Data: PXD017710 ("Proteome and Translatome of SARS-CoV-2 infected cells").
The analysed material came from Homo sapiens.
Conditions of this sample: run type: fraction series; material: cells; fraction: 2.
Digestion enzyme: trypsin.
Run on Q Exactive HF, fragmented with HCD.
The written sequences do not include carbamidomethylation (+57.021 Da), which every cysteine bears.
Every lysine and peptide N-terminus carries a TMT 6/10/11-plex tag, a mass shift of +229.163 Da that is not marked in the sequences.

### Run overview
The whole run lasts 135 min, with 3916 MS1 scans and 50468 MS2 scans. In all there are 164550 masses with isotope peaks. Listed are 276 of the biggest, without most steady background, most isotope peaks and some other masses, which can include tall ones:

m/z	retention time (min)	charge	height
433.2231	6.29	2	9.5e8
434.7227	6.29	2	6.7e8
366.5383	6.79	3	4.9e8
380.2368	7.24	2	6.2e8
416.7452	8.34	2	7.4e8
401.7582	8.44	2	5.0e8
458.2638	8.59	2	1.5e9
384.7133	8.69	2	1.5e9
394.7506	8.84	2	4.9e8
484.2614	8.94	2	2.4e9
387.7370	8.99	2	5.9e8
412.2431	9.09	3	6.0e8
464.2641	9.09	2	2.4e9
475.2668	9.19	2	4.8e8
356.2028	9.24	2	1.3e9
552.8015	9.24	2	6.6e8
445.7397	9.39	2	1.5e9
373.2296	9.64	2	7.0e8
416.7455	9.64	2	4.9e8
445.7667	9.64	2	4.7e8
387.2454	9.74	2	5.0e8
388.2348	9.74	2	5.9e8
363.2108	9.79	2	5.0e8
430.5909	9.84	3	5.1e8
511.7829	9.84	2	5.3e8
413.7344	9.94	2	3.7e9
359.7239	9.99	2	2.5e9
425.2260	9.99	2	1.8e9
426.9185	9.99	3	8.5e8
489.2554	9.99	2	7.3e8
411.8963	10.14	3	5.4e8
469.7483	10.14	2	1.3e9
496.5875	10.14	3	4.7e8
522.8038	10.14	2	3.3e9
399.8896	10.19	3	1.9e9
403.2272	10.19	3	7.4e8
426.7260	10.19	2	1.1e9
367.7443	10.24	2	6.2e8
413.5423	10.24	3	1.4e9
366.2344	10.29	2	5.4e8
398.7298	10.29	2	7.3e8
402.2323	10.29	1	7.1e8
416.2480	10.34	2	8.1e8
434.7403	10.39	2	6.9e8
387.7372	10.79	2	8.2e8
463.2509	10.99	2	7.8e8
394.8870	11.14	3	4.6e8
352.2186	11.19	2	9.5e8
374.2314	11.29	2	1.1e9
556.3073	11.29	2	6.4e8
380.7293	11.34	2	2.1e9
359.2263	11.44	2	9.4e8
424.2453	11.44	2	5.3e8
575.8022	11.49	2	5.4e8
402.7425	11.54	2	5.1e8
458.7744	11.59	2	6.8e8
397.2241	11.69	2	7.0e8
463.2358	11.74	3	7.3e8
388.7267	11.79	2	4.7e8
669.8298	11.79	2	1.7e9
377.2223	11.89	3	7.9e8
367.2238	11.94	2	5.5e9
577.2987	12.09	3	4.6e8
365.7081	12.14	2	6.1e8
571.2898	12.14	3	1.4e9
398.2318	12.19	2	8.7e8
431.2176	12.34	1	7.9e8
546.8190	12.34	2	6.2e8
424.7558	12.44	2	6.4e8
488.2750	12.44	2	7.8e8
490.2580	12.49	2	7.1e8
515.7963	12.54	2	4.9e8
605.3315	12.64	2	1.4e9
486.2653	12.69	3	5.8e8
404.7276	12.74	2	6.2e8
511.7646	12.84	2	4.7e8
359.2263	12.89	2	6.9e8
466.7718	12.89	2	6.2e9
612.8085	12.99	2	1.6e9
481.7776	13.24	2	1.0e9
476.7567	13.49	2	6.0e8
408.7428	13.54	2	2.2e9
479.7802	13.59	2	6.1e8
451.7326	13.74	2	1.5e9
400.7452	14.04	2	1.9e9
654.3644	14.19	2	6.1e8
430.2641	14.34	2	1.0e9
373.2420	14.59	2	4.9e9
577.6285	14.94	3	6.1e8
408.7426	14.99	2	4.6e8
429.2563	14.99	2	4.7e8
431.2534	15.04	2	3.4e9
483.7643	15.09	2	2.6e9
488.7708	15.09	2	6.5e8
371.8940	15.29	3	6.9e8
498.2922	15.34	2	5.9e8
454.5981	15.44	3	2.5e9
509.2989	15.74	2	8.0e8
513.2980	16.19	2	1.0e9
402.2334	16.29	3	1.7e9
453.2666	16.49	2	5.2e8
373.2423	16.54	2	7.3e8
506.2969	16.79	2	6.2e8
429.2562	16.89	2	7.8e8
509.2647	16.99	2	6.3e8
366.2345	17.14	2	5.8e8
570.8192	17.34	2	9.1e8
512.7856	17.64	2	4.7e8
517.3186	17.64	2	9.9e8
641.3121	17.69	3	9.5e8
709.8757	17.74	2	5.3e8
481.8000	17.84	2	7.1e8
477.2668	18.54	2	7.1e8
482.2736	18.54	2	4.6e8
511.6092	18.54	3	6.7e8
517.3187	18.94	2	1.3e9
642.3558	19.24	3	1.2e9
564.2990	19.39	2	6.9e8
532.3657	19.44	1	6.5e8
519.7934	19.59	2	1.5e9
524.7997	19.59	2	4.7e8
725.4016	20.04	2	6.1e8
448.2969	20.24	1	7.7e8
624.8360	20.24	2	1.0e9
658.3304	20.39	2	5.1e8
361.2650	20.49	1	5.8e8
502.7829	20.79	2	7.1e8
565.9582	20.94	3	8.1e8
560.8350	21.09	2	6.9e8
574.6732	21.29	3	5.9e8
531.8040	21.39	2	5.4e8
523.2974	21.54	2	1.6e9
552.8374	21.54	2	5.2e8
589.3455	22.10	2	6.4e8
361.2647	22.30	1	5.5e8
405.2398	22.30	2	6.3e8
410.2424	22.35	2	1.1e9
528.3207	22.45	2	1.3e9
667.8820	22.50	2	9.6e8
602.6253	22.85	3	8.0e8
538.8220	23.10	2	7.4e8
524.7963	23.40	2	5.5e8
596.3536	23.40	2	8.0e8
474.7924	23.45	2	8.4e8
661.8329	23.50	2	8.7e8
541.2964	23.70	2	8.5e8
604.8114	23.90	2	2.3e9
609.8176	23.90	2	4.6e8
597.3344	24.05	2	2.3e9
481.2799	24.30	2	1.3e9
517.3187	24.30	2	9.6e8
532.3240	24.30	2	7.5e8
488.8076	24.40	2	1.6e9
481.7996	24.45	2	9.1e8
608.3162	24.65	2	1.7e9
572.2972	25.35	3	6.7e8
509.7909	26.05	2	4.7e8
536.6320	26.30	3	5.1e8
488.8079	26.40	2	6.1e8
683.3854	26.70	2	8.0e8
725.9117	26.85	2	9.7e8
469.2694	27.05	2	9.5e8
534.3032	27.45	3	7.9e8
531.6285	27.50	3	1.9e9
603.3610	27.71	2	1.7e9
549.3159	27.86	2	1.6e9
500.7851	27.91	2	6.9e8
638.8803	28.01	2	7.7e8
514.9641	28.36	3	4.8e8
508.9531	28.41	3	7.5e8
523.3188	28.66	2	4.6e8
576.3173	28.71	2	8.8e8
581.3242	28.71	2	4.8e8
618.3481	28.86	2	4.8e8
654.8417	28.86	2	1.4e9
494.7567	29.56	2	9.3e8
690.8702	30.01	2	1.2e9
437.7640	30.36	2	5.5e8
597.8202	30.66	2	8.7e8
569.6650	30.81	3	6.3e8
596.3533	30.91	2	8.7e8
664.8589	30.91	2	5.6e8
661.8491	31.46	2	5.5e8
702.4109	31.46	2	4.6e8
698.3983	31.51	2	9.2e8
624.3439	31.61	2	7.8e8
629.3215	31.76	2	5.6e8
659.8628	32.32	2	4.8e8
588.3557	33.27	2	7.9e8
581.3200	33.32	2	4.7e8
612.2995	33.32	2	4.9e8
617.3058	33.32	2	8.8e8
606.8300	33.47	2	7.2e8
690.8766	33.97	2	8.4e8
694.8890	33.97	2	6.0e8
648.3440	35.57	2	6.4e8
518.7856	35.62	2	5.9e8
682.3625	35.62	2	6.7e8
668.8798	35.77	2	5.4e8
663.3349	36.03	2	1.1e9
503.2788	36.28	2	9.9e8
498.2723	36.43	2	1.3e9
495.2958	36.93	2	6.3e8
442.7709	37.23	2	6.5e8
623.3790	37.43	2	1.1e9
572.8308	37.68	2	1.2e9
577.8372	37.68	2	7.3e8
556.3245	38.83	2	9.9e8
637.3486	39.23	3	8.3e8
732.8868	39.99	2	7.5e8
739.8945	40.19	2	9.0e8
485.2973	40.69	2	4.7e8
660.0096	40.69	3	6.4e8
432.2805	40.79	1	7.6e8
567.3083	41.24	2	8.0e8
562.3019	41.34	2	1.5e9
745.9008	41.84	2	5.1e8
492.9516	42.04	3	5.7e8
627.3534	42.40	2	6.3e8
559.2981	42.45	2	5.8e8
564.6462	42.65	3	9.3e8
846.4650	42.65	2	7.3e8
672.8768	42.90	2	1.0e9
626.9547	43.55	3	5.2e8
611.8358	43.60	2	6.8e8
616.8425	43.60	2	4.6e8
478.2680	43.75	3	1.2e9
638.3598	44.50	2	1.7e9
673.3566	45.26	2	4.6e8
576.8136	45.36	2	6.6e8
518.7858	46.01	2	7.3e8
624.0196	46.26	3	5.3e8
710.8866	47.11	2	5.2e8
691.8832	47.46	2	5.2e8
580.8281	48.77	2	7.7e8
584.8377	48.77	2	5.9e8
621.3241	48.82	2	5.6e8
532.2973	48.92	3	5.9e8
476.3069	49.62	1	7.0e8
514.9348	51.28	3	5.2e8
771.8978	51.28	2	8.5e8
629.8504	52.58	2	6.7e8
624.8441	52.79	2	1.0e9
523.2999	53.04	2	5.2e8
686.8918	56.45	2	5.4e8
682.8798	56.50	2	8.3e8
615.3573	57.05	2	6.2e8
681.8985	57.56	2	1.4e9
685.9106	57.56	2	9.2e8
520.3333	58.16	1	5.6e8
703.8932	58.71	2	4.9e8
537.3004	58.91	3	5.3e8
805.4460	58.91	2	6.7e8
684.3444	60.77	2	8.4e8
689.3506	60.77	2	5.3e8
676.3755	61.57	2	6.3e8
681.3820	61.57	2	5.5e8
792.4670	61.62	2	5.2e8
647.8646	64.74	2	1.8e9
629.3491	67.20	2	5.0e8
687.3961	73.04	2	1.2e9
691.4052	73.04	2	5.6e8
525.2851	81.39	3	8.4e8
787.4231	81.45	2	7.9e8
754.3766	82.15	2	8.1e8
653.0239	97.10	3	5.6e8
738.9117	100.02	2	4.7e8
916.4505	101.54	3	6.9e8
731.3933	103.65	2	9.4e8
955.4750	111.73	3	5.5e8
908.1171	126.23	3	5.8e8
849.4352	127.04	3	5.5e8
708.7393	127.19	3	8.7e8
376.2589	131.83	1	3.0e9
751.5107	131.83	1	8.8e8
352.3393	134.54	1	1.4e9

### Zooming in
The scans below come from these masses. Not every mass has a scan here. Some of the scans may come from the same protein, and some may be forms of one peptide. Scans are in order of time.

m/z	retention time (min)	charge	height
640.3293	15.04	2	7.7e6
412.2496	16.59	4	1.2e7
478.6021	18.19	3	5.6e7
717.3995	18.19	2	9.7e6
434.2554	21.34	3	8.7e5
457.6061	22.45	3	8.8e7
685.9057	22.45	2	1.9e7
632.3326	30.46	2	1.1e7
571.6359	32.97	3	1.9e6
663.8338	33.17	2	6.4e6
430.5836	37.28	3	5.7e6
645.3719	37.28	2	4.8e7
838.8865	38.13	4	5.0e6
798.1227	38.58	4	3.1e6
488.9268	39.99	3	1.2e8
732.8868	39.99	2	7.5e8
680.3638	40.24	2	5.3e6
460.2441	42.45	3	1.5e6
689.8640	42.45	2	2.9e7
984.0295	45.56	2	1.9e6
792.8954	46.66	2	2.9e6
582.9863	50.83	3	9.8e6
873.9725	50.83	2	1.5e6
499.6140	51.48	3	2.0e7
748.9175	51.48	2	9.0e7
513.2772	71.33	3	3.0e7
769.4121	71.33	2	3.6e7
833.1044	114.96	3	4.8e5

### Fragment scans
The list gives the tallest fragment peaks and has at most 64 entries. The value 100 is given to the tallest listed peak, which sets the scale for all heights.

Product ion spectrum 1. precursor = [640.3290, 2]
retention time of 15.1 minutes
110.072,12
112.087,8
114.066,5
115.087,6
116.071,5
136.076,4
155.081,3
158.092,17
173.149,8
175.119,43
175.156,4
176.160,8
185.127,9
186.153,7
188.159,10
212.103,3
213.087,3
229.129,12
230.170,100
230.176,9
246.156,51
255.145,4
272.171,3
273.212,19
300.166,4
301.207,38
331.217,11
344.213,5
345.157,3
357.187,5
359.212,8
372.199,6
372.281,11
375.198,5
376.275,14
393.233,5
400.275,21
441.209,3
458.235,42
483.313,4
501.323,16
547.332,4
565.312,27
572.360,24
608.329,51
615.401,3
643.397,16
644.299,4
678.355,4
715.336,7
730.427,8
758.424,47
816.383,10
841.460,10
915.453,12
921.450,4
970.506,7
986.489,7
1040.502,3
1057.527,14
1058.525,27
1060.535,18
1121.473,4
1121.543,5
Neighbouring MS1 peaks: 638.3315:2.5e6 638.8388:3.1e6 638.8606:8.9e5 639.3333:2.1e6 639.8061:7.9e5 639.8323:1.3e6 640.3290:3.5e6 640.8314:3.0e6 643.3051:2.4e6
Peptide matches:
1) AVTAADM[Oxidation]EAR (99%)
Source protein: Calpain-5 (CAPN5, O15484)
Ion assignments: 175.119 = y1, 246.156 = y2, 375.198 = y3, 301.207 = b1, 400.275 = b2, 501.323 = b3, 572.360 = b4, 643.397 = b5, 758.424 = b6, 158.092 = y1-NH3, 229.129 = y2-NH3, 357.187 = y3-H2O, 458.235 = y4-CH4SO, 644.299 = y6-CH4SO, 715.336 = y7-CH4SO, 816.383 = y8-CH4SO, 915.453 = y9-CH4SO, 483.313 = b3-H2O, 841.460 = b7-CH4SO, 970.506 = b8-CH4SO, 273.212 = a1, 372.281 = a2, 615.401 = a5, 730.427 = a6, 608.329 = prec-CH4SO^2, 112.087 = immonium R-NH3, 230.170 = whole tag

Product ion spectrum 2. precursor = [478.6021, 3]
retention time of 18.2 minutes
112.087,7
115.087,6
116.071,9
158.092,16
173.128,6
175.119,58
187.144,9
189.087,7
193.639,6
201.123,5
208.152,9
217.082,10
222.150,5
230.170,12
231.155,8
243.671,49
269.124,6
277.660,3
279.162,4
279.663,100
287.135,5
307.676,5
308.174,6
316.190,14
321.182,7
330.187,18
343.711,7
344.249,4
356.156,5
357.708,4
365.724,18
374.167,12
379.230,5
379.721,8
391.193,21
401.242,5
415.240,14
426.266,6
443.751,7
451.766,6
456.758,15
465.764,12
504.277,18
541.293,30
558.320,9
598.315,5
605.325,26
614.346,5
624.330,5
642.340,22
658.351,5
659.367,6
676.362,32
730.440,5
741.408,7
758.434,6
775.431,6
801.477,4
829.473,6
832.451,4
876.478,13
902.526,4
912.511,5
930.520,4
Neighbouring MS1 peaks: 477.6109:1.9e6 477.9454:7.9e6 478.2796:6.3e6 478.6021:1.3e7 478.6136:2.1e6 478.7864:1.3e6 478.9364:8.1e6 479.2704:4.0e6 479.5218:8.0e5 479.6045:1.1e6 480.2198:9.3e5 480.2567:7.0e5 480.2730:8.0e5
Peptide matches:
1) RGDTVATLSER (99%)
Source protein: Trifunctional purine biosynthetic protein adenosine-3 (GART, P22102)
Ion assignments: 175.119 = y1, 391.193 = y3, 504.277 = y4, 605.325 = y5, 676.362 = y6, 775.431 = y7, 876.478 = y8, 193.639 = b1^2, 222.150 = b2^2, 558.320 = b3, 279.663 = b3^2, 659.367 = b4, 330.187 = b4^2, 758.434 = b5, 379.721 = b5^2, 829.473 = b6, 415.240 = b6^2, 930.520 = b7, 465.764 = b7^2, 158.092 = y1-NH3, 287.135 = y2-NH3, 374.167 = y3-NH3, 658.351 = y6-H2O, 426.266 = b2-NH3, 541.293 = b3-NH3, 642.340 = b4-NH3, 321.182 = b4-H2O^2, 741.408 = b5-NH3, 912.511 = b7-H2O, 456.758 = b7-H2O^2, 730.440 = a5, 801.477 = a6, 902.526 = a7, 173.128 = internal TV-CO, 189.087 = internal DT-CO, 201.123 = internal TV, 217.082 = internal DT, 112.087 = immonium R-NH3, 230.170 = whole tag

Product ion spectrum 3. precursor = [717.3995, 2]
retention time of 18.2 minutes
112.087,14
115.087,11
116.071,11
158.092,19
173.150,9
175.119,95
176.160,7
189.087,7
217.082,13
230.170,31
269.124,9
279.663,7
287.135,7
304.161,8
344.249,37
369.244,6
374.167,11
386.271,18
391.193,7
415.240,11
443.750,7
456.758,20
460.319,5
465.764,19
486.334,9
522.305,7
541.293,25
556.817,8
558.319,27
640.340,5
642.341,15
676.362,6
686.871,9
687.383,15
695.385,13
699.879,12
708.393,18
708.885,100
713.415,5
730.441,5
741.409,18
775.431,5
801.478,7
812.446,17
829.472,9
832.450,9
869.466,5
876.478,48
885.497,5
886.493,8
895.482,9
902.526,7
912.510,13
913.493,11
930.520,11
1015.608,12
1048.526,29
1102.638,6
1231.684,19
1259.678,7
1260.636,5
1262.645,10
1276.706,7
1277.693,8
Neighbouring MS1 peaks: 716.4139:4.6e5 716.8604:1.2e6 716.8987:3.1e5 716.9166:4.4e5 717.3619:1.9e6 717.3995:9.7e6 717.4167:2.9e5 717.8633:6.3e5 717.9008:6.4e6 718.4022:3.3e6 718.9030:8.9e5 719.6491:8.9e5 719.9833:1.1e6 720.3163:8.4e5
The same neutral mass as scan 2, at another charge and at about the same time. Recurring here: scan 2's b6^2, b7, b7^2, y1, y3, y6, y7 and y8.
Peptide matches:
1) RGDTVATLSER (99%)
Source protein: Trifunctional purine biosynthetic protein adenosine-3 (GART, P22102)
Ion assignments: 175.119 = y1, 304.161 = y2, 391.193 = y3, 676.362 = y6, 775.431 = y7, 876.478 = y8, 1048.526 = y10, 386.271 = b1, 558.319 = b3, 829.472 = b6, 415.240 = b6^2, 930.520 = b7, 465.764 = b7^2, 522.305 = b8^2, 1259.678 = b10, 158.092 = y1-NH3, 287.135 = y2-NH3, 374.167 = y3-NH3, 541.293 = b3-NH3, 642.341 = b4-NH3, 741.409 = b5-NH3, 812.446 = b6-NH3, 912.510 = b7-H2O, 913.493 = b7-NH3, 456.758 = b7-H2O^2, 556.817 = b9-H2O^2, 801.478 = a6, 902.526 = a7, 1231.684 = a10, 708.393 = prec-H2O^2, 708.885 = prec-NH3^2, 189.087 = internal DT-CO, 217.082 = internal DT, 112.087 = immonium R-NH3, 230.170 = whole tag

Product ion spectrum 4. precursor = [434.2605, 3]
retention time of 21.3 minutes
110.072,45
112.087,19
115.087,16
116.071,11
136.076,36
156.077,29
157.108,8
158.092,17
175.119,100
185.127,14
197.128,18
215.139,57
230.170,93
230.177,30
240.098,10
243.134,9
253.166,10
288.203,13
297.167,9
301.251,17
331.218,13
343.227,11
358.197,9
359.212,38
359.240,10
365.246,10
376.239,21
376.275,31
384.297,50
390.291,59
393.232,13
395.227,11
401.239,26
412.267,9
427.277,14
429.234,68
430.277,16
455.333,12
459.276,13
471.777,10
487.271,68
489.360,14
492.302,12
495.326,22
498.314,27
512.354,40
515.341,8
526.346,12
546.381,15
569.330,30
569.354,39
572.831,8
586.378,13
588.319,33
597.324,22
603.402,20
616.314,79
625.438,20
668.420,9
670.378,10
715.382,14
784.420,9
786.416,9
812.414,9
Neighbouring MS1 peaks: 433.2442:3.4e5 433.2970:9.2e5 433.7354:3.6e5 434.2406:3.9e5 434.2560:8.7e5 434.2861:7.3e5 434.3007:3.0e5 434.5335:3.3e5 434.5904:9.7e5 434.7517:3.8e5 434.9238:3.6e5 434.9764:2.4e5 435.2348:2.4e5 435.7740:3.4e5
Peptide matches:
1) EQEVAALRR (85%)
Ion assignments: 175.119 = y1, 331.218 = y2, 515.341 = y4, 586.378 = y5, 343.227 = y6^2, 471.777 = y8^2, 359.212 = b1, 487.271 = b2, 616.314 = b3, 715.382 = b4, 786.416 = b5, 157.108 = y1-H2O, 158.092 = y1-NH3, 427.277 = y3-NH3, 498.314 = y4-NH3, 569.354 = y5-NH3, 668.420 = y6-NH3, 459.276 = a2, 588.319 = a3, 412.267 = internal AALR, 112.087 = immonium R-NH3, 230.170 = whole tag

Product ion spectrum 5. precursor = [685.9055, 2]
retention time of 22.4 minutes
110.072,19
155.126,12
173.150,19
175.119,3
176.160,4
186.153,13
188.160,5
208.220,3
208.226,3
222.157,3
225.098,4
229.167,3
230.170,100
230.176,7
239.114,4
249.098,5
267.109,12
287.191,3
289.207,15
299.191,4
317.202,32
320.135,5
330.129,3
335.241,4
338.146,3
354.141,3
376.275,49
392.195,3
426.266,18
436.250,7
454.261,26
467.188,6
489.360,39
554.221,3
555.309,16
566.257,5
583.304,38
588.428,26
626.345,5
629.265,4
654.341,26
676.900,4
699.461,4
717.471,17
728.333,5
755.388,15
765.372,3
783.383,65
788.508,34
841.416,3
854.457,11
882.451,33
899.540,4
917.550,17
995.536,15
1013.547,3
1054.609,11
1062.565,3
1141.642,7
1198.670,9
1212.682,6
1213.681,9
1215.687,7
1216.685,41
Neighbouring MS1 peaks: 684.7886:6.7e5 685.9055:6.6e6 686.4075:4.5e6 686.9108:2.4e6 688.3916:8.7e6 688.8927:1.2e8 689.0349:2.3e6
Peptide matches:
1) SHEAEVLK (99%)
Source protein: Stathmin (STMN1, P16949)
Ion assignments: 376.275 = y1, 489.360 = y2, 588.428 = y3, 717.471 = y4, 788.508 = y5, 917.550 = y6, 1054.609 = y7, 317.202 = b1, 454.261 = b2, 583.304 = b3, 654.341 = b4, 783.383 = b5, 392.195 = b5^2, 882.451 = b6, 995.536 = b7, 699.461 = y4-H2O, 899.540 = y6-H2O, 436.250 = b2-H2O, 765.372 = b5-H2O, 289.207 = a1, 426.266 = a2, 555.309 = a3, 626.345 = a4, 755.388 = a5, 854.457 = a6, 676.900 = prec-H2O^2, 239.114 = internal HE-CO, 249.098 = internal HE-H2O, 267.109 = internal HE, 320.135 = internal HEA-H2O, 330.129 = internal EAE, 338.146 = internal HEA, 467.188 = internal HEAE, 110.072 = immonium H, 230.170 = whole tag

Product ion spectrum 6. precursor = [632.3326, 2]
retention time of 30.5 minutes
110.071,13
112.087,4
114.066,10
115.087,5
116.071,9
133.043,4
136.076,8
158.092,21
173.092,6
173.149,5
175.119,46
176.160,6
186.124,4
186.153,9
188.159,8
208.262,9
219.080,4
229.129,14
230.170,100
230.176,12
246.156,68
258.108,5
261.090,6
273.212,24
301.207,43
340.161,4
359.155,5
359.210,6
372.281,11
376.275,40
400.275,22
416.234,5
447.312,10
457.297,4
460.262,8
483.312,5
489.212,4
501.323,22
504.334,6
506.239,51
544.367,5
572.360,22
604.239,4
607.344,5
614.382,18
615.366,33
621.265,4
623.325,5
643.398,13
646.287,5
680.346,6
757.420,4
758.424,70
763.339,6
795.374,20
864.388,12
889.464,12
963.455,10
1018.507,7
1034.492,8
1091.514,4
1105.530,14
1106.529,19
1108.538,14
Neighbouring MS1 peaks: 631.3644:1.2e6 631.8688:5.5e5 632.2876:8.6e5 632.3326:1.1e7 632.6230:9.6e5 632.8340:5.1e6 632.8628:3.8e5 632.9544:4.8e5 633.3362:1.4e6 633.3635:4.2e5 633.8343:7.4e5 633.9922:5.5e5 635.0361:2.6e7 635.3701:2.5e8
Against scan 1, this peptide measures about 15.99 Da lighter. Recurring here: that scan's b1, b2, b3, b4, b5, b6, y1 and y2.
Peptide matches:
1) AVTAADMEAR (99%)
Source protein: Calpain-5 (CAPN5, O15484)
Ion assignments: 175.119 = y1, 246.156 = y2, 506.239 = y4, 621.265 = y5, 763.339 = y7, 864.388 = y8, 963.455 = y9, 301.207 = b1, 400.275 = b2, 501.323 = b3, 572.360 = b4, 643.398 = b5, 758.424 = b6, 889.464 = b7, 1018.507 = b8, 158.092 = y1-NH3, 229.129 = y2-NH3, 489.212 = y4-NH3, 604.239 = y5-NH3, 483.312 = b3-H2O, 273.212 = a1, 372.281 = a2, 544.367 = a4, 623.325 = prec-H2O^2, 173.092 = internal TA, 258.108 = internal AAD, 261.090 = internal ME, 359.155 = internal TAAD, 112.087 = immonium R-NH3, 230.170 = whole tag

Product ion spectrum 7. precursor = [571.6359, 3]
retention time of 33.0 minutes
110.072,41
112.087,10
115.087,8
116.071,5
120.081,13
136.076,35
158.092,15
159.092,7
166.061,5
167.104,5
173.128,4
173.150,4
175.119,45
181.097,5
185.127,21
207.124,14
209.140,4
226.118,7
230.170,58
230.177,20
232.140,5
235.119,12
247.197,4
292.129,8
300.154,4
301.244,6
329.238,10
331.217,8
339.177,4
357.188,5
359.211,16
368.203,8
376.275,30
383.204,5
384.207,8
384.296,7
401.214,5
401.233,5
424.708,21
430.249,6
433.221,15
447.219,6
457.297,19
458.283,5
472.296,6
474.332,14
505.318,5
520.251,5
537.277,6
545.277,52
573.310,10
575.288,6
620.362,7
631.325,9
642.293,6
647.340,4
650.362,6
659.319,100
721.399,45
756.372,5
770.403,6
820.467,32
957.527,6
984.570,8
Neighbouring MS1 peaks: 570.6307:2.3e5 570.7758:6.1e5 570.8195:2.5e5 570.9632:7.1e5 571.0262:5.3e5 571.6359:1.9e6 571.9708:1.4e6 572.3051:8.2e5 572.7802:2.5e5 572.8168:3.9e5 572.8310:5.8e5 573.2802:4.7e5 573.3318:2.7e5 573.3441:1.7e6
Peptide matches:
1) Q[Deamidated]ADNPHVALYQAR (99%)
Source protein: Hypoxia up-regulated protein 1 (HYOU1, Q9Y4L1)
Ion assignments: 175.119 = y1, 537.277 = y4, 650.362 = y5, 721.399 = y6, 820.467 = y7, 957.527 = y8, 359.211 = b1, 430.249 = b2, 545.277 = b3, 659.319 = b4, 756.372 = b5, 447.219 = b6^2, 158.092 = y1-NH3, 357.188 = y3-NH3, 520.251 = y4-NH3, 642.293 = b4-NH3, 331.217 = a1, 631.325 = a4, 185.127 = internal AL, 207.124 = internal PH-CO, 235.119 = internal PH, 292.129 = internal YQ, 110.072 = immonium H, 112.087 = immonium R-NH3, 136.076 = immonium Y, 230.170 = whole tag

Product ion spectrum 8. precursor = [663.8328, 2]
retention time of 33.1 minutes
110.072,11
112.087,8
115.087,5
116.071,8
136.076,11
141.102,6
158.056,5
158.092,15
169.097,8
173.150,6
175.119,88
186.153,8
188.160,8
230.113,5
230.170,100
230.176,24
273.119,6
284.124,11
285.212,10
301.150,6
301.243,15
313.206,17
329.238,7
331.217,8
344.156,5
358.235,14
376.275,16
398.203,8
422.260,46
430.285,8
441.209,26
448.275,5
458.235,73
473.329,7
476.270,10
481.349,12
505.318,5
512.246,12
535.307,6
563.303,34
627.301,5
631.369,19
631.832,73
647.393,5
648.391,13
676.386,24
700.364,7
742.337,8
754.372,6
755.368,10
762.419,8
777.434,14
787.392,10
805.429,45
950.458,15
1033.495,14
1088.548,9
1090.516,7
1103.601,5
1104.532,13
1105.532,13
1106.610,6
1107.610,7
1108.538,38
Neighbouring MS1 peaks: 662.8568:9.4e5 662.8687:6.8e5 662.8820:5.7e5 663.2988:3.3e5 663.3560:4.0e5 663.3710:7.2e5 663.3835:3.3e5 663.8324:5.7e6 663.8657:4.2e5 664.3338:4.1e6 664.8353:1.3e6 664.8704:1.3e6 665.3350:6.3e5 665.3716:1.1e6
Peptide matches:
1) M[Oxidation]YSIEPADR (99%)
Source protein: Ubiquitin-like modifier-activating enzyme 6 (UBA6, A0AVT1)
Ion assignments: 175.119 = y1, 458.235 = y4, 700.364 = y6, 787.392 = y7, 950.458 = y8, 627.301 = b3, 158.092 = y1-NH3, 273.119 = y2-NH3, 344.156 = y3-NH3, 441.209 = y4-NH3, 476.270 = b2-CH4SO, 563.303 = b3-CH4SO, 676.386 = b4-CH4SO, 805.429 = b5-CH4SO, 1088.548 = b8-CH4SO, 631.832 = prec-CH4SO^2, 284.124 = internal PAD, 112.087 = immonium R-NH3, 136.076 = immonium Y, 230.170 = whole tag

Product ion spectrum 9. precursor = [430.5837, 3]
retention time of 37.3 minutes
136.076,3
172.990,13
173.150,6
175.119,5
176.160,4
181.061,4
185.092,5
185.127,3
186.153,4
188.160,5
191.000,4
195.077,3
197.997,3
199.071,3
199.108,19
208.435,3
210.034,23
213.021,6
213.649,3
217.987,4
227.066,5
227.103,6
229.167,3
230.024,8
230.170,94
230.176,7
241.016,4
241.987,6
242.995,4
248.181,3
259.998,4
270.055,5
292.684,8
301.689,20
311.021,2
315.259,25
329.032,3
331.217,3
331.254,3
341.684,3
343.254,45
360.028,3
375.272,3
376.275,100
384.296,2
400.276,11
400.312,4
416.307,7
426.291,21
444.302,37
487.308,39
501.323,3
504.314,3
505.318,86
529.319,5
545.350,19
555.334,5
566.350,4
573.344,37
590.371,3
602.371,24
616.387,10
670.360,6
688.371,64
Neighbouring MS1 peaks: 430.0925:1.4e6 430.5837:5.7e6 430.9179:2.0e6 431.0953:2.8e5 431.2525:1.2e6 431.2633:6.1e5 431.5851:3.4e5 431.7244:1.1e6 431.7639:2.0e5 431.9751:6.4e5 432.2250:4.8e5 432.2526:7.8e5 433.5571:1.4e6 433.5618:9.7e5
Peptide matches:
1) LTEDPEK (98%)
Source protein: Nicotinate phosphoribosyltransferase (NAPRT, Q6XQN6)
Ion assignments: 376.275 = y1, 505.318 = y2, 602.371 = y3, 301.689 = y3^2, 343.254 = b1, 444.302 = b2, 573.344 = b3, 688.371 = b4, 487.308 = y2-H2O, 292.684 = y3-H2O^2, 426.291 = b2-H2O, 555.334 = b3-H2O, 670.360 = b4-H2O, 315.259 = a1, 416.307 = a2, 545.350 = a3, 199.108 = internal PE-CO, 227.103 = internal PE, 230.170 = whole tag

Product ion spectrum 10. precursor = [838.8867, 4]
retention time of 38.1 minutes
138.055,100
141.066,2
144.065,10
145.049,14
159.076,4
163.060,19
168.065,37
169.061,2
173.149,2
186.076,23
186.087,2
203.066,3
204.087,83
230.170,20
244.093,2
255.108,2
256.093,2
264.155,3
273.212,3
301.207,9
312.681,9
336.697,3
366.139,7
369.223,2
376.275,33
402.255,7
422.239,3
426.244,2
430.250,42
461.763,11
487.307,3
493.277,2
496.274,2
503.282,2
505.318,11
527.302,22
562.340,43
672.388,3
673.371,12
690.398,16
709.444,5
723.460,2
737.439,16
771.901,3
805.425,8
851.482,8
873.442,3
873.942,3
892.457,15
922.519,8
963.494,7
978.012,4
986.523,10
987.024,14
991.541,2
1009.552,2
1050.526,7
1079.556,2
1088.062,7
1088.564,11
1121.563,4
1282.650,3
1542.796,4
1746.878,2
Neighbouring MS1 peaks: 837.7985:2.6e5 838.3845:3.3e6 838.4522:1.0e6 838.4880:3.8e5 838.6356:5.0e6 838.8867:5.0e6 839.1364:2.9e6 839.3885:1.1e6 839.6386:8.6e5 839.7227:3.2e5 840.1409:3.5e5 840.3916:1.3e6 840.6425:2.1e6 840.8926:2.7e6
Peptide matches:
1) AEPPLN[Glycan:HexNAc2Hex6]ASASDQGEK picked at isotope +2 (90%)
Source protein: Hypoxia up-regulated protein 1 (HYOU1, Q9Y4L1)
Ion assignments: 376.275 = y1, 505.318 = y2, 562.340 = y3, 690.398 = y4, 805.425 = y5, 892.457 = y6, 963.494 = y7, 1050.526 = y8, 1121.563 = y9, 1542.796 = y13, 771.901 = y13^2, 301.207 = b1, 430.250 = b2, 527.302 = b3, 737.439 = b5, 851.482 = b6, 922.519 = b7, 1009.552 = b8, 1282.650 = b11, 487.307 = y2-H2O, 672.388 = y4-H2O, 673.371 = y4-NH3, 336.697 = y4-H2O^2, 991.541 = b8-H2O, 273.212 = a1, 402.255 = a2, 709.444 = a5, 138.055 = HexNAc fragment, 144.065 = HexNAc fragment, 168.065 = HexNAc-2H2O, 186.076 = HexNAc-H2O, 204.087 = HexNAc, 366.139 = HexHexNAc, 986.523 = Y0^2, 1088.062 = Y1^2, 141.066 = internal AS-H2O, 159.076 = internal AS, 186.087 = internal NA, 203.066 = internal SD, 244.093 = internal DQ, 422.239 = internal PPLN, 493.277 = internal PPLNA, 230.170 = whole tag, 987.024 = Y0^2+i, 1088.564 = Y1^2+i

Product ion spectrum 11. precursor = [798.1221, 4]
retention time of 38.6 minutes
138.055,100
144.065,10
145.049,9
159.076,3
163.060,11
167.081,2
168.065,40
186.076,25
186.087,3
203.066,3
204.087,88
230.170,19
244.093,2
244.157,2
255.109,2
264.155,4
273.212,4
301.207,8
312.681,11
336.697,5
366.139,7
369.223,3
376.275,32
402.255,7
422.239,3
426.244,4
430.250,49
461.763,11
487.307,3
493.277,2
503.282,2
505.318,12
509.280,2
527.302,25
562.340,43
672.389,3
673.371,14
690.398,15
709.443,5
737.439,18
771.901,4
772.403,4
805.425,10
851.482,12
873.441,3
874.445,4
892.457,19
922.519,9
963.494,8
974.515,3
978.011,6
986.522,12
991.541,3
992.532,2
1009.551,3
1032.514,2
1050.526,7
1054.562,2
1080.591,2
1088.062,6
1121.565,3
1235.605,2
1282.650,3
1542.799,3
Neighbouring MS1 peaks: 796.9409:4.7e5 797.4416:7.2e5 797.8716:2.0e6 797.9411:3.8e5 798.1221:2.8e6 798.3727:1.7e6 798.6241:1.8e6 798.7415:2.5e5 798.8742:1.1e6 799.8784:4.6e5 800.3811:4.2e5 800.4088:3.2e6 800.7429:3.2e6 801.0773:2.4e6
Peptide matches:
1) AEPPLN[Glycan:HexNAc2Hex5]ASASDQGEK picked at isotope +1 (90%)
Source protein: Hypoxia up-regulated protein 1 (HYOU1, Q9Y4L1)
Ion assignments: 376.275 = y1, 505.318 = y2, 562.340 = y3, 690.398 = y4, 805.425 = y5, 892.457 = y6, 963.494 = y7, 1050.526 = y8, 1121.565 = y9, 1235.605 = y10, 1542.799 = y13, 771.901 = y13^2, 301.207 = b1, 430.250 = b2, 527.302 = b3, 737.439 = b5, 851.482 = b6, 922.519 = b7, 1009.551 = b8, 1080.591 = b9, 1282.650 = b11, 487.307 = y2-H2O, 244.157 = y2-H2O^2, 672.389 = y4-H2O, 673.371 = y4-NH3, 336.697 = y4-H2O^2, 874.445 = y6-H2O, 1032.514 = y8-H2O, 991.541 = b8-H2O, 992.532 = b8-NH3, 273.212 = a1, 402.255 = a2, 709.443 = a5, 138.055 = HexNAc fragment, 144.065 = HexNAc fragment, 168.065 = HexNAc-2H2O, 186.076 = HexNAc-H2O, 204.087 = HexNAc, 366.139 = HexHexNAc, 986.522 = Y0^2, 1088.062 = Y1^2, 159.076 = internal AS, 186.087 = internal NA, 203.066 = internal SD, 244.093 = internal DQ, 422.239 = internal PPLN, 493.277 = internal PPLNA, 230.170 = whole tag, 772.403 = y13^2+i

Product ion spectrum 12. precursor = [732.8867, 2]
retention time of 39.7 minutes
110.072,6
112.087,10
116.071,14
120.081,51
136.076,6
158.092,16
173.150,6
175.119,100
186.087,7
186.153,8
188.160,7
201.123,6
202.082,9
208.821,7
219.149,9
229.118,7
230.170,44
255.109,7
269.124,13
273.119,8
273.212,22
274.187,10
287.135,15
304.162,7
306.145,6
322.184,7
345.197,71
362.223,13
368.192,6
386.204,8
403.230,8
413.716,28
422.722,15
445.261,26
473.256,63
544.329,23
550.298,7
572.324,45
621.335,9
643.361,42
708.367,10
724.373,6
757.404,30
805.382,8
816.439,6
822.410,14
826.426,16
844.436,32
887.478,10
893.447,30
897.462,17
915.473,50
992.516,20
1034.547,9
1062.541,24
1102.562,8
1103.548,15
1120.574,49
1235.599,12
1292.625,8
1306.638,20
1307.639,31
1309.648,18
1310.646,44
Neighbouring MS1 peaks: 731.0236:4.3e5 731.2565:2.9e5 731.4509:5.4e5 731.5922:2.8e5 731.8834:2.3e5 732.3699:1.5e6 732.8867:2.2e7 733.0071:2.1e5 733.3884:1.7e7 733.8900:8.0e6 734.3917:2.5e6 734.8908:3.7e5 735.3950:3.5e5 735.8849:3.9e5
Peptide matches:
1) DQVANSAFVER (99%)
Source protein: Heat shock protein HSP 90-alpha (HSP90AA1, P07900)
Ion assignments: 175.119 = y1, 304.162 = y2, 403.230 = y3, 550.298 = y4, 621.335 = y5, 708.367 = y6, 822.410 = y7, 893.447 = y8, 992.516 = y9, 1120.574 = y10, 345.197 = b1, 473.256 = b2, 572.324 = b3, 643.361 = b4, 757.404 = b5, 844.436 = b6, 915.473 = b7, 1062.541 = b8, 158.092 = y1-NH3, 287.135 = y2-NH3, 386.204 = y3-NH3, 805.382 = y7-NH3, 1102.562 = y10-H2O, 1103.548 = y10-NH3, 826.426 = b6-H2O, 897.462 = b7-H2O, 445.261 = a2, 544.329 = a3, 816.439 = a6, 887.478 = a7, 1034.547 = a8, 724.373 = prec-NH3^2, 186.087 = internal AN, 201.123 = internal VE-CO, 202.082 = internal NS, 229.118 = internal VE, 255.109 = internal ANS-H2O, 273.119 = internal ANS, 306.145 = internal SAF, 112.087 = immonium R-NH3, 120.081 = immonium F, 230.170 = whole tag

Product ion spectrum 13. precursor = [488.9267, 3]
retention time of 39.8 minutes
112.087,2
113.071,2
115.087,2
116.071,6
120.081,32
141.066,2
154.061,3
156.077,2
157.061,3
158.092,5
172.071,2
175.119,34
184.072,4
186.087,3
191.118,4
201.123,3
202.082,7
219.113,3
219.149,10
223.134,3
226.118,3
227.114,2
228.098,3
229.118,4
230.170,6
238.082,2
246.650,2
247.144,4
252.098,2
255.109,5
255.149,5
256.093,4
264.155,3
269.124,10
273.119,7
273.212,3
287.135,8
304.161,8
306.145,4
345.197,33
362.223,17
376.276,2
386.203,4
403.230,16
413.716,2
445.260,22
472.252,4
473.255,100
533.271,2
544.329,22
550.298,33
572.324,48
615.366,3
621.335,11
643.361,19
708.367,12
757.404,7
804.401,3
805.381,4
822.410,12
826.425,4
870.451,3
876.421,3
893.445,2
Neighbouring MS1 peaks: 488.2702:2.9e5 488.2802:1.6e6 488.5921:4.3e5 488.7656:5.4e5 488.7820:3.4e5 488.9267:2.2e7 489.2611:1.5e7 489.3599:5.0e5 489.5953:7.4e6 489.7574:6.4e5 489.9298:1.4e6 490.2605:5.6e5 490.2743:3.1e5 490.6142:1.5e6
Same neutral mass as scan 12, at another charge and at about the same time. Shared peaks include scan 12's y1, y2, y3, y4, y5, y6, y7 and y8.
Peptide matches:
1) DQVANSAFVER (99%)
Source protein: Heat shock protein HSP 90-alpha (HSP90AA1, P07900)
Ion assignments: 175.119 = y1, 304.161 = y2, 403.230 = y3, 550.298 = y4, 621.335 = y5, 708.367 = y6, 822.410 = y7, 893.445 = y8, 345.197 = b1, 473.255 = b2, 572.324 = b3, 643.361 = b4, 757.404 = b5, 158.092 = y1-NH3, 287.135 = y2-NH3, 386.203 = y3-NH3, 533.271 = y4-NH3, 804.401 = y7-H2O, 805.381 = y7-NH3, 876.421 = y8-NH3, 826.425 = b6-H2O, 445.260 = a2, 544.329 = a3, 615.366 = a4, 184.072 = internal NS-H2O, 186.087 = internal AN, 191.118 = internal AF-CO, 201.123 = internal VE-CO, 202.082 = internal NS, 219.113 = internal AF, 219.149 = internal FV-CO, 229.118 = internal VE, 247.144 = internal FV, 255.109 = internal ANS-H2O, 273.119 = internal ANS, 306.145 = internal SAF, 112.087 = immonium R-NH3, 120.081 = immonium F, 230.170 = whole tag

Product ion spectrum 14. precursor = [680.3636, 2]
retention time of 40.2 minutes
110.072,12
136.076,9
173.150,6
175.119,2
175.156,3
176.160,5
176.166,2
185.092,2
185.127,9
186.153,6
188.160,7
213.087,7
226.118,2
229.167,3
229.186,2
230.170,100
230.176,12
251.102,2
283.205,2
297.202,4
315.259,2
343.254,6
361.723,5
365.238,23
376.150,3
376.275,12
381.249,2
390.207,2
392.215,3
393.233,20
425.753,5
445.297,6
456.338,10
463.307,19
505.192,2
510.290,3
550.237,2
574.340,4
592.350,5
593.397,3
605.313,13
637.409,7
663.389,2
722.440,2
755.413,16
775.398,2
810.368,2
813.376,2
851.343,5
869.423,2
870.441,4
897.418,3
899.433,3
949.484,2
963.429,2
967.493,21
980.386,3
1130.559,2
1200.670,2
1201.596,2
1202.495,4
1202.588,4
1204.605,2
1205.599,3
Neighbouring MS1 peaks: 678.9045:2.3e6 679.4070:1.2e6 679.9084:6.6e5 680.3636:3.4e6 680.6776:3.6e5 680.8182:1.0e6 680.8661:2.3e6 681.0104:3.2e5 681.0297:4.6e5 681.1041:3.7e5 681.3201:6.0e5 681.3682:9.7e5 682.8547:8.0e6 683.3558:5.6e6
Peptide matches:
1) YPDYESK (99%)
Source protein: Hypoxia up-regulated protein 1 (HYOU1, Q9Y4L1)
Ion assignments: 376.275 = y1, 463.307 = y2, 592.350 = y3, 755.413 = y4, 870.441 = y5, 967.493 = y6, 393.233 = b1, 605.313 = b3, 897.418 = b5, 445.297 = y2-H2O, 574.340 = y3-H2O, 949.484 = y6-H2O, 365.238 = a1, 869.423 = a5, 376.150 = internal PDY, 505.192 = internal PDYE, 136.076 = immonium Y, 230.170 = whole tag

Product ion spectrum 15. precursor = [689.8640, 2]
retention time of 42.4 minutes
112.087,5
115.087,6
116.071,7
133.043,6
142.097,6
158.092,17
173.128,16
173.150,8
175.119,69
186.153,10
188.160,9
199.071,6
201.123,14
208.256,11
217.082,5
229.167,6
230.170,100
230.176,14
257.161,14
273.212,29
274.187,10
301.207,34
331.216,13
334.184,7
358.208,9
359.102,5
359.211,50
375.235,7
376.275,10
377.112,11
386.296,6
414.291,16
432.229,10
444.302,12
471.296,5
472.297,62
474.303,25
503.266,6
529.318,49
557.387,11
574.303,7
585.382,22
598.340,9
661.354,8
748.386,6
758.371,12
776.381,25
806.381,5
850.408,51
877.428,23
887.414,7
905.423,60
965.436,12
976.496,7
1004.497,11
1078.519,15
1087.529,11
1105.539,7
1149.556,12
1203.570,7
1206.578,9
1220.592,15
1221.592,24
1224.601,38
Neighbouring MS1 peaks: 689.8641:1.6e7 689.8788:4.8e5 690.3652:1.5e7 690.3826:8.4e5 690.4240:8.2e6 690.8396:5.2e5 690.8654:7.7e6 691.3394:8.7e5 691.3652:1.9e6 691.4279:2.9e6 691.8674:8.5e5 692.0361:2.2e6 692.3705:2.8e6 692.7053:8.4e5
Peptide matches:
1) ALDCSEVTVR (99%)
Source protein: Nicotinate phosphoribosyltransferase (NAPRT, Q6XQN6)
Ion assignments: 175.119 = y1, 274.187 = y2, 375.235 = y3, 474.303 = y4, 850.408 = y7, 965.436 = y8, 1078.519 = y9, 301.207 = b1, 414.291 = b2, 529.318 = b3, 776.381 = b5, 905.423 = b6, 1004.497 = b7, 1105.539 = b8, 158.092 = y1-NH3, 257.161 = y2-NH3, 358.208 = y3-NH3, 758.371 = b5-H2O, 887.414 = b6-H2O, 1087.529 = b8-H2O, 273.212 = a1, 386.296 = a2, 748.386 = a5, 877.428 = a6, 976.496 = a7, 173.128 = internal VT-CO, 199.071 = internal SE-H2O, 201.123 = internal VT, 217.082 = internal SE, 359.102 = internal CSE-H2O, 377.112 = internal CSE, 112.087 = immonium R-NH3, 133.043 = immonium C(cam), 230.170 = whole tag

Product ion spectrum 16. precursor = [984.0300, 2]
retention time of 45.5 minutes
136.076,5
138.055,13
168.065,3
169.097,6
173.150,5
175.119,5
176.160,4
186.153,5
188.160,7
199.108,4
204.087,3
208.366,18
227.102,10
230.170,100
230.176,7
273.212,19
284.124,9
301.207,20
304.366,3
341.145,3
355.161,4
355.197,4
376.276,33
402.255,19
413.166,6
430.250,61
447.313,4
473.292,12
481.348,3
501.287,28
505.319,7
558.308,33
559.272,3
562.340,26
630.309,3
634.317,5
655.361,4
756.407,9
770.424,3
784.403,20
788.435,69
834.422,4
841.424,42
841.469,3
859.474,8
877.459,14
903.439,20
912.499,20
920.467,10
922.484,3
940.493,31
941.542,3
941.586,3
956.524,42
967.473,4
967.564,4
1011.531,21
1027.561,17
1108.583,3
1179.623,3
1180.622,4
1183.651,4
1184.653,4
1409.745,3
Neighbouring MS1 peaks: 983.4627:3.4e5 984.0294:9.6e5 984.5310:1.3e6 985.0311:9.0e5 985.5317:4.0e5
Peptide matches:
1) AEAGPEGVAPAPEGEK (99%)
Source protein: Hypoxia up-regulated protein 1 (HYOU1, Q9Y4L1)
Ion assignments: 376.276 = y1, 505.319 = y2, 562.340 = y3, 788.435 = y5, 859.474 = y6, 956.524 = y7, 1027.561 = y8, 1183.651 = y10, 1409.745 = y12, 301.207 = b1, 430.250 = b2, 501.287 = b3, 558.308 = b4, 655.361 = b5, 784.403 = b6, 841.424 = b7, 940.493 = b8, 1011.531 = b9, 1108.583 = b10, 1179.623 = b11, 770.424 = y5-H2O, 841.469 = y6-H2O, 922.484 = b8-H2O, 273.212 = a1, 402.255 = a2, 473.292 = a3, 756.407 = a6, 912.499 = a8, 169.097 = internal AP, 199.108 = internal PE-CO, 227.102 = internal PE, 284.124 = internal GPE, 341.145 = internal GPEG, 355.161 = internal EAGP, 413.166 = internal PEGE, 230.170 = whole tag, 1180.622 = b11+i, 1184.653 = y10+i

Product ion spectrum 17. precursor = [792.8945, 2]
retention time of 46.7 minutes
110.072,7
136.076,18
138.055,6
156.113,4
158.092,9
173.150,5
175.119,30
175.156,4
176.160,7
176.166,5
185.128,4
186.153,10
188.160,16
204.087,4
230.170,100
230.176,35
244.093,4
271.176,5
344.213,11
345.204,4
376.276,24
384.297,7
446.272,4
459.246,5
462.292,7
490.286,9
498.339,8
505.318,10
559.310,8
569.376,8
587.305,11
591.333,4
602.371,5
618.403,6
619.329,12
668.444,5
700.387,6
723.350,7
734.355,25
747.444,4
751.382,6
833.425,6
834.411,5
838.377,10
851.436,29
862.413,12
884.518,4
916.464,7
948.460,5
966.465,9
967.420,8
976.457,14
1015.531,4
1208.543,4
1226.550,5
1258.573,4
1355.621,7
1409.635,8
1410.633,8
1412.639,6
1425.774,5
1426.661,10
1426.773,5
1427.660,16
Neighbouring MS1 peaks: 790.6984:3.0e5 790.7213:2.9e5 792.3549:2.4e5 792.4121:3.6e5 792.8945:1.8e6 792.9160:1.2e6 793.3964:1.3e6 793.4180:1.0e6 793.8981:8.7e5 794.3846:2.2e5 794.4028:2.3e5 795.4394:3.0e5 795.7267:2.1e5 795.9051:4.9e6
Peptide matches:
1) PYEDQNYSALR (99%)
Source protein: Calpain-5 (CAPN5, O15484)
Ion assignments: 175.119 = y1, 446.272 = y4, 851.436 = y7, 966.465 = y8, 1258.573 = y10, 490.286 = b2, 619.329 = b3, 734.355 = b4, 862.413 = b5, 976.457 = b6, 1226.550 = b8, 158.092 = y1-NH3, 271.176 = y2-NH3, 833.425 = y7-H2O, 834.411 = y7-NH3, 948.460 = y8-H2O, 1208.543 = b8-H2O, 462.292 = a2, 591.333 = a3, 136.076 = immonium Y, 230.170 = whole tag

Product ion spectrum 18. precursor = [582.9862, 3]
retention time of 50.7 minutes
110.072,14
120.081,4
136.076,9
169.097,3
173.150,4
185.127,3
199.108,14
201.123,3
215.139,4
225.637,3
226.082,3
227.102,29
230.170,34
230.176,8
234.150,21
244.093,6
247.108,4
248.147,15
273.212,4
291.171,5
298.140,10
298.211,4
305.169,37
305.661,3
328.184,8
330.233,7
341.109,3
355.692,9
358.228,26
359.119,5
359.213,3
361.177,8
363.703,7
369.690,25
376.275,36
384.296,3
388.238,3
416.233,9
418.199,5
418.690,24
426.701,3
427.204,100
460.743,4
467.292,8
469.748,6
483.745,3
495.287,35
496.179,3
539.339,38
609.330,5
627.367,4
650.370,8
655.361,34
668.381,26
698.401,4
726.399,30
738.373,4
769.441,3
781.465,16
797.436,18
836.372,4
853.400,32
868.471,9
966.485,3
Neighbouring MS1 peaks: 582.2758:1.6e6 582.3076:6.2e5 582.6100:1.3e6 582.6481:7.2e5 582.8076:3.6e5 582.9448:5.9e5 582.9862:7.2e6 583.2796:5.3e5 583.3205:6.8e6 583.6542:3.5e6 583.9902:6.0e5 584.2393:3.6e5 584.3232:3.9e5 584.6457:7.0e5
Peptide matches:
1) QHNEDILEYK (99%)
Source protein: NADH dehydrogenase [ubiquinone] 1 subunit C1, mitochondrial (NDUFC1, O43677)
Ion assignments: 376.275 = y1, 539.339 = y2, 668.381 = y3, 781.465 = y4, 358.228 = b1, 495.287 = b2, 248.147 = b2^2, 609.330 = b3, 305.169 = b3^2, 738.373 = b4, 369.690 = b4^2, 853.400 = b5, 427.204 = b5^2, 966.485 = b6, 483.745 = b6^2, 650.370 = y3-H2O, 361.177 = b4-NH3^2, 836.372 = b5-NH3, 418.199 = b5-H2O^2, 418.690 = b5-NH3^2, 330.233 = a1, 467.292 = a2, 226.082 = internal NE-H2O, 244.093 = internal NE, 341.109 = internal NED-H2O, 359.119 = internal NED, 496.179 = internal HNED, 110.072 = immonium H, 136.076 = immonium Y, 230.170 = whole tag

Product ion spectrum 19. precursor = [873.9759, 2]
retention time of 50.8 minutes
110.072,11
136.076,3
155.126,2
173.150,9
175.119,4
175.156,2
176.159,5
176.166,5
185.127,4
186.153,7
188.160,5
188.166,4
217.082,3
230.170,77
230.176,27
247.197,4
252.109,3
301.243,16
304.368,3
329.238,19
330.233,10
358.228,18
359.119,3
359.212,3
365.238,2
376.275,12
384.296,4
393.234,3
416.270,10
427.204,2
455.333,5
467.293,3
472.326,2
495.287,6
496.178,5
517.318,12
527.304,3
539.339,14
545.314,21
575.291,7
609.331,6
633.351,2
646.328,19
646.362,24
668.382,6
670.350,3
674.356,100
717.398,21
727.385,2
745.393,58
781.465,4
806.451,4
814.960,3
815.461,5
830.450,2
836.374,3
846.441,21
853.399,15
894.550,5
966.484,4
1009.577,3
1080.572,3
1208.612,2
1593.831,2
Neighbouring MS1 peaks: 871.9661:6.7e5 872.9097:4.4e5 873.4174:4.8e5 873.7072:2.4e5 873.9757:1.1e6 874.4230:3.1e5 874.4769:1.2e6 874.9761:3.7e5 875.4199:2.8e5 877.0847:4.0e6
Same neutral mass as scan 18, in a different charge state and at about the same time. Recurring here: that scan's b3, b5, b5^2, b6, y1, y2, y3 and y4.
Peptide matches:
1) QHNEDILEYK (99%)
Source protein: NADH dehydrogenase [ubiquinone] 1 subunit C1, mitochondrial (NDUFC1, O43677)
Ion assignments: 376.275 = y1, 539.339 = y2, 668.382 = y3, 781.465 = y4, 894.550 = y5, 1009.577 = y6, 358.228 = b1, 495.287 = b2, 609.331 = b3, 853.399 = b5, 427.204 = b5^2, 966.484 = b6, 1208.612 = b8, 836.374 = b5-NH3, 330.233 = a1, 467.293 = a2, 110.072 = immonium H, 136.076 = immonium Y, 230.170 = whole tag

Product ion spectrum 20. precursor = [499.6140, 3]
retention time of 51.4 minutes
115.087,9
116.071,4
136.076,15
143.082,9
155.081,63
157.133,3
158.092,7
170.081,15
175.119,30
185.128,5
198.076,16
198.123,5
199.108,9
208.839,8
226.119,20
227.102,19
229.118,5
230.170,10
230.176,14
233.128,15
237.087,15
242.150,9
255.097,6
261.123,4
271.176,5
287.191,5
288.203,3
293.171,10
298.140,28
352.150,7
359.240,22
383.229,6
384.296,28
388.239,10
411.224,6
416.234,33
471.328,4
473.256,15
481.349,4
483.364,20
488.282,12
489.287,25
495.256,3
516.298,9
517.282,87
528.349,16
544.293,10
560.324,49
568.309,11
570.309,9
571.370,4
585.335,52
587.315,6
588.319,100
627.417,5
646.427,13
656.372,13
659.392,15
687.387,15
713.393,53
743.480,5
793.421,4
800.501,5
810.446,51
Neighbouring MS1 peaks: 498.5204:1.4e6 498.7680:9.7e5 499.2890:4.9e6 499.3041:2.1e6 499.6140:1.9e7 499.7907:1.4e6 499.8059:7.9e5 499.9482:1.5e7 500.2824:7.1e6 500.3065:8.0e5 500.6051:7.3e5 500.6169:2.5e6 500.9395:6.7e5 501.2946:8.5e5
Peptide matches:
1) GETAVPGAPEALR (99%)
Source protein: Glycerol-3-phosphate phosphatase (PGP, A6NDG6)
Ion assignments: 175.119 = y1, 288.203 = y2, 359.240 = y3, 488.282 = y4, 585.335 = y5, 293.171 = y5^2, 656.372 = y6, 713.393 = y7, 810.446 = y8, 287.191 = b1, 416.234 = b2, 517.282 = b3, 588.319 = b4, 687.387 = b5, 158.092 = y1-NH3, 271.176 = y2-NH3, 568.309 = y5-NH3, 793.421 = y8-NH3, 570.309 = b4-H2O, 388.239 = a2, 489.287 = a3, 560.324 = a4, 659.392 = a5, 155.081 = internal PG, 157.133 = internal AL-CO, 185.128 = internal AL, 199.108 = internal PE-CO, 226.119 = internal PGA, 227.102 = internal PE, 298.140 = internal APE, 411.224 = internal PEAL, 230.170 = whole tag

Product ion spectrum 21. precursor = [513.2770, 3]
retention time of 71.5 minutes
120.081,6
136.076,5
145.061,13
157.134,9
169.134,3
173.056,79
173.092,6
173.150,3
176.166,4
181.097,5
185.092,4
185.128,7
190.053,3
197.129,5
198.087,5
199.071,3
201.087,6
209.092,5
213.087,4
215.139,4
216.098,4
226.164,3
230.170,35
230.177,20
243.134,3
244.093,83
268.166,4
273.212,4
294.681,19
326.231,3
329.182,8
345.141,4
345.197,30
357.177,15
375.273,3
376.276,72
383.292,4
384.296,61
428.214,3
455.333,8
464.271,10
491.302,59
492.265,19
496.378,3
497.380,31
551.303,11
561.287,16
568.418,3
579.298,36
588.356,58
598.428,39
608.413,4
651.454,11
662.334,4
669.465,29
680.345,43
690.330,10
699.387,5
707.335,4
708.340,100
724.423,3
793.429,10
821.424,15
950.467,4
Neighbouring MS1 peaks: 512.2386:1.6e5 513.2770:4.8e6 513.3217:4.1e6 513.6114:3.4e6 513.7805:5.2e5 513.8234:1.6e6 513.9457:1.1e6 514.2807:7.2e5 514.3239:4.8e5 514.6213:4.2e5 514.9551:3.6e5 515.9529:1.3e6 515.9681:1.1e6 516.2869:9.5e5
Peptide matches:
1) DFSELEPDK (99%)
Source protein: Glycogen phosphorylase, liver form (PYGL, P06737)
Ion assignments: 376.276 = y1, 491.302 = y2, 588.356 = y3, 294.681 = y3^2, 345.197 = b1, 492.265 = b2, 579.298 = b3, 708.340 = b4, 821.424 = b5, 950.467 = b6, 699.387 = y4-H2O, 561.287 = b3-H2O, 690.330 = b4-H2O, 464.271 = a2, 551.303 = a3, 680.345 = a4, 793.429 = a5, 185.092 = internal PD-CO, 213.087 = internal PD, 215.139 = internal EL-CO, 243.134 = internal EL, 120.081 = immonium F, 230.170 = whole tag

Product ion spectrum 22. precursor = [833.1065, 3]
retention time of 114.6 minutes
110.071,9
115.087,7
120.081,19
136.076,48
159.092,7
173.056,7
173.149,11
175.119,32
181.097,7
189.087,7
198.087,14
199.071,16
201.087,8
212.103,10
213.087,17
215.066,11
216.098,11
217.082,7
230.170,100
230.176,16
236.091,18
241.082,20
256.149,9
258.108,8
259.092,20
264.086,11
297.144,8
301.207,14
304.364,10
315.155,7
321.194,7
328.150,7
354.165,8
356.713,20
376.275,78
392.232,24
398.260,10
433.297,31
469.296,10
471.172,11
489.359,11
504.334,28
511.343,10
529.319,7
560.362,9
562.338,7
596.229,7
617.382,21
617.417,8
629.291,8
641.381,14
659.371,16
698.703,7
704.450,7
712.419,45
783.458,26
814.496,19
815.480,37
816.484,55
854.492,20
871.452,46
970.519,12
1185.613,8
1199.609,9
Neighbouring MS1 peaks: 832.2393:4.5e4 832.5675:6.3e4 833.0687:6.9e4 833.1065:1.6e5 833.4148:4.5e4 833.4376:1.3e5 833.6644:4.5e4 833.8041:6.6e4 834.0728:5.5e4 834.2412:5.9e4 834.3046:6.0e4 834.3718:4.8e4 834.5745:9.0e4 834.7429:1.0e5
Peptide matches:
1) PAATAAAASEELSQVPDEELLR (99%)
Source protein: Coiled-coil domain-containing protein 85C (CCDC85C, A6NKD9)
Ion assignments: 175.119 = y1, 659.371 = y5, 871.452 = y7, 970.519 = y8, 1185.613 = y10, 398.260 = b2, 469.296 = b3, 641.381 = b5, 712.419 = b6, 783.458 = b7, 854.492 = b8, 1199.609 = b11, 471.172 = internal PDEE, 230.170 = whole tag

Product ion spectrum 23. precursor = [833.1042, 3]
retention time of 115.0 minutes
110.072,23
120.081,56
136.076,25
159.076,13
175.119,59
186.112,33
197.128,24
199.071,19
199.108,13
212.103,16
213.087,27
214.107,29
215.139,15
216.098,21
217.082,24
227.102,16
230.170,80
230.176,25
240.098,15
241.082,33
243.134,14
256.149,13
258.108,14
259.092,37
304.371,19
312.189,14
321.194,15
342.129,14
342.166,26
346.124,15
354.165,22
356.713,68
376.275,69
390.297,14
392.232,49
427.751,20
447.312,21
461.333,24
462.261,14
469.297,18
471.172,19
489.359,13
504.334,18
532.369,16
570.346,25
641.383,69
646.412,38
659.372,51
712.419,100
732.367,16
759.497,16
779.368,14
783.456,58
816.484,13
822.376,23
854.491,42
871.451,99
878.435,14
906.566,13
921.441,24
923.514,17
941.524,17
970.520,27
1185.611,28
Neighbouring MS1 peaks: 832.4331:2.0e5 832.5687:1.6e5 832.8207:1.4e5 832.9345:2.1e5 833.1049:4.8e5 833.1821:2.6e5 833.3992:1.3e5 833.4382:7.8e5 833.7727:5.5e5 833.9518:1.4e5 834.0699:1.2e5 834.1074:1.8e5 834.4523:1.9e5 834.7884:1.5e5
The same precursor as scan 22 and at about the same time. Shared peaks include scan 22's b6, b7, b8, y1, y5, y7, y8 and y10.
Peptide matches:
1) PAATAAAASEELSQVPDEELLR (99%)
Source protein: Coiled-coil domain-containing protein 85C (CCDC85C, A6NKD9)
Ion assignments: 175.119 = y1, 659.372 = y5, 871.451 = y7, 970.520 = y8, 1185.611 = y10, 469.297 = b3, 570.346 = b4, 641.383 = b5, 712.419 = b6, 783.456 = b7, 854.491 = b8, 941.524 = b9, 923.514 = b9-H2O, 342.129 = internal PDE, 346.124 = internal SEE, 471.172 = internal PDEE, 230.170 = whole tag

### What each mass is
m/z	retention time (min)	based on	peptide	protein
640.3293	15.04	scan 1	AVTAADM[Oxidation]EAR	CAPN5
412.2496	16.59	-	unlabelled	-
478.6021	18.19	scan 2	RGDTVATLSER	GART
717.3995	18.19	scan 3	RGDTVATLSER	GART
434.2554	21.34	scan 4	EQEVAALRR	-
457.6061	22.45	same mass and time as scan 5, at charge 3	SHEAEVLK	STMN1
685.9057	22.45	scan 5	SHEAEVLK	STMN1
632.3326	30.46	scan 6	AVTAADMEAR	CAPN5
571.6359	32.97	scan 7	Q[Deamidated]ADNPHVALYQAR	HYOU1
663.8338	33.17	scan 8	M[Oxidation]YSIEPADR	UBA6
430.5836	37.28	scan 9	LTEDPEK	NAPRT
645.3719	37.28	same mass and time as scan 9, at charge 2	LTEDPEK	NAPRT
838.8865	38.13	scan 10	AEPPLN[Glycan:HexNAc2Hex6]ASASDQGEK picked at isotope +2	HYOU1
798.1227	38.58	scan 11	AEPPLN[Glycan:HexNAc2Hex5]ASASDQGEK picked at isotope +1	HYOU1
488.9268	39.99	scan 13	DQVANSAFVER	HSP90AA1
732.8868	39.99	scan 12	DQVANSAFVER	HSP90AA1
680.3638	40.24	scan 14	YPDYESK	HYOU1
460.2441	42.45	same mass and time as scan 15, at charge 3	ALDCSEVTVR	NAPRT
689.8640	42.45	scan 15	ALDCSEVTVR	NAPRT
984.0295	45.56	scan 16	AEAGPEGVAPAPEGEK	HYOU1
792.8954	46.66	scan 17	PYEDQNYSALR	CAPN5
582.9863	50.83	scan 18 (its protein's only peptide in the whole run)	QHNEDILEYK	NDUFC1 (rests on one peptide)
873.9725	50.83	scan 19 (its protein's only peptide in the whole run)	QHNEDILEYK	NDUFC1 (rests on one peptide)
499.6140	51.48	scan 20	GETAVPGAPEALR	PGP
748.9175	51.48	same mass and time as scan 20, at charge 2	GETAVPGAPEALR	PGP
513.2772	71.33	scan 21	DFSELEPDK	PYGL
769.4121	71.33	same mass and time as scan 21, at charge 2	DFSELEPDK	PYGL
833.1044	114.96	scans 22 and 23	PAATAAAASEELSQVPDEELLR	CCDC85C

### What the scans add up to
- Scans 1, 6 and 17: 2 peptides of Calpain-5 (CAPN5, O15484). These scans cover residues 7-17 and 234-243 of its 640 residues.
- Scans 7, 10, 11, 14 and 16: 4 peptides of Hypoxia up-regulated protein 1 (HYOU1, Q9Y4L1). These scans cover residues 107-119, 531-537, 670-685 and 926-940 of its 999 residues.
- Scans 9 and 15: 2 peptides of Nicotinate phosphoribosyltransferase (NAPRT, Q6XQN6). These scans cover residues 98-107 and 408-414 of its 538 residues.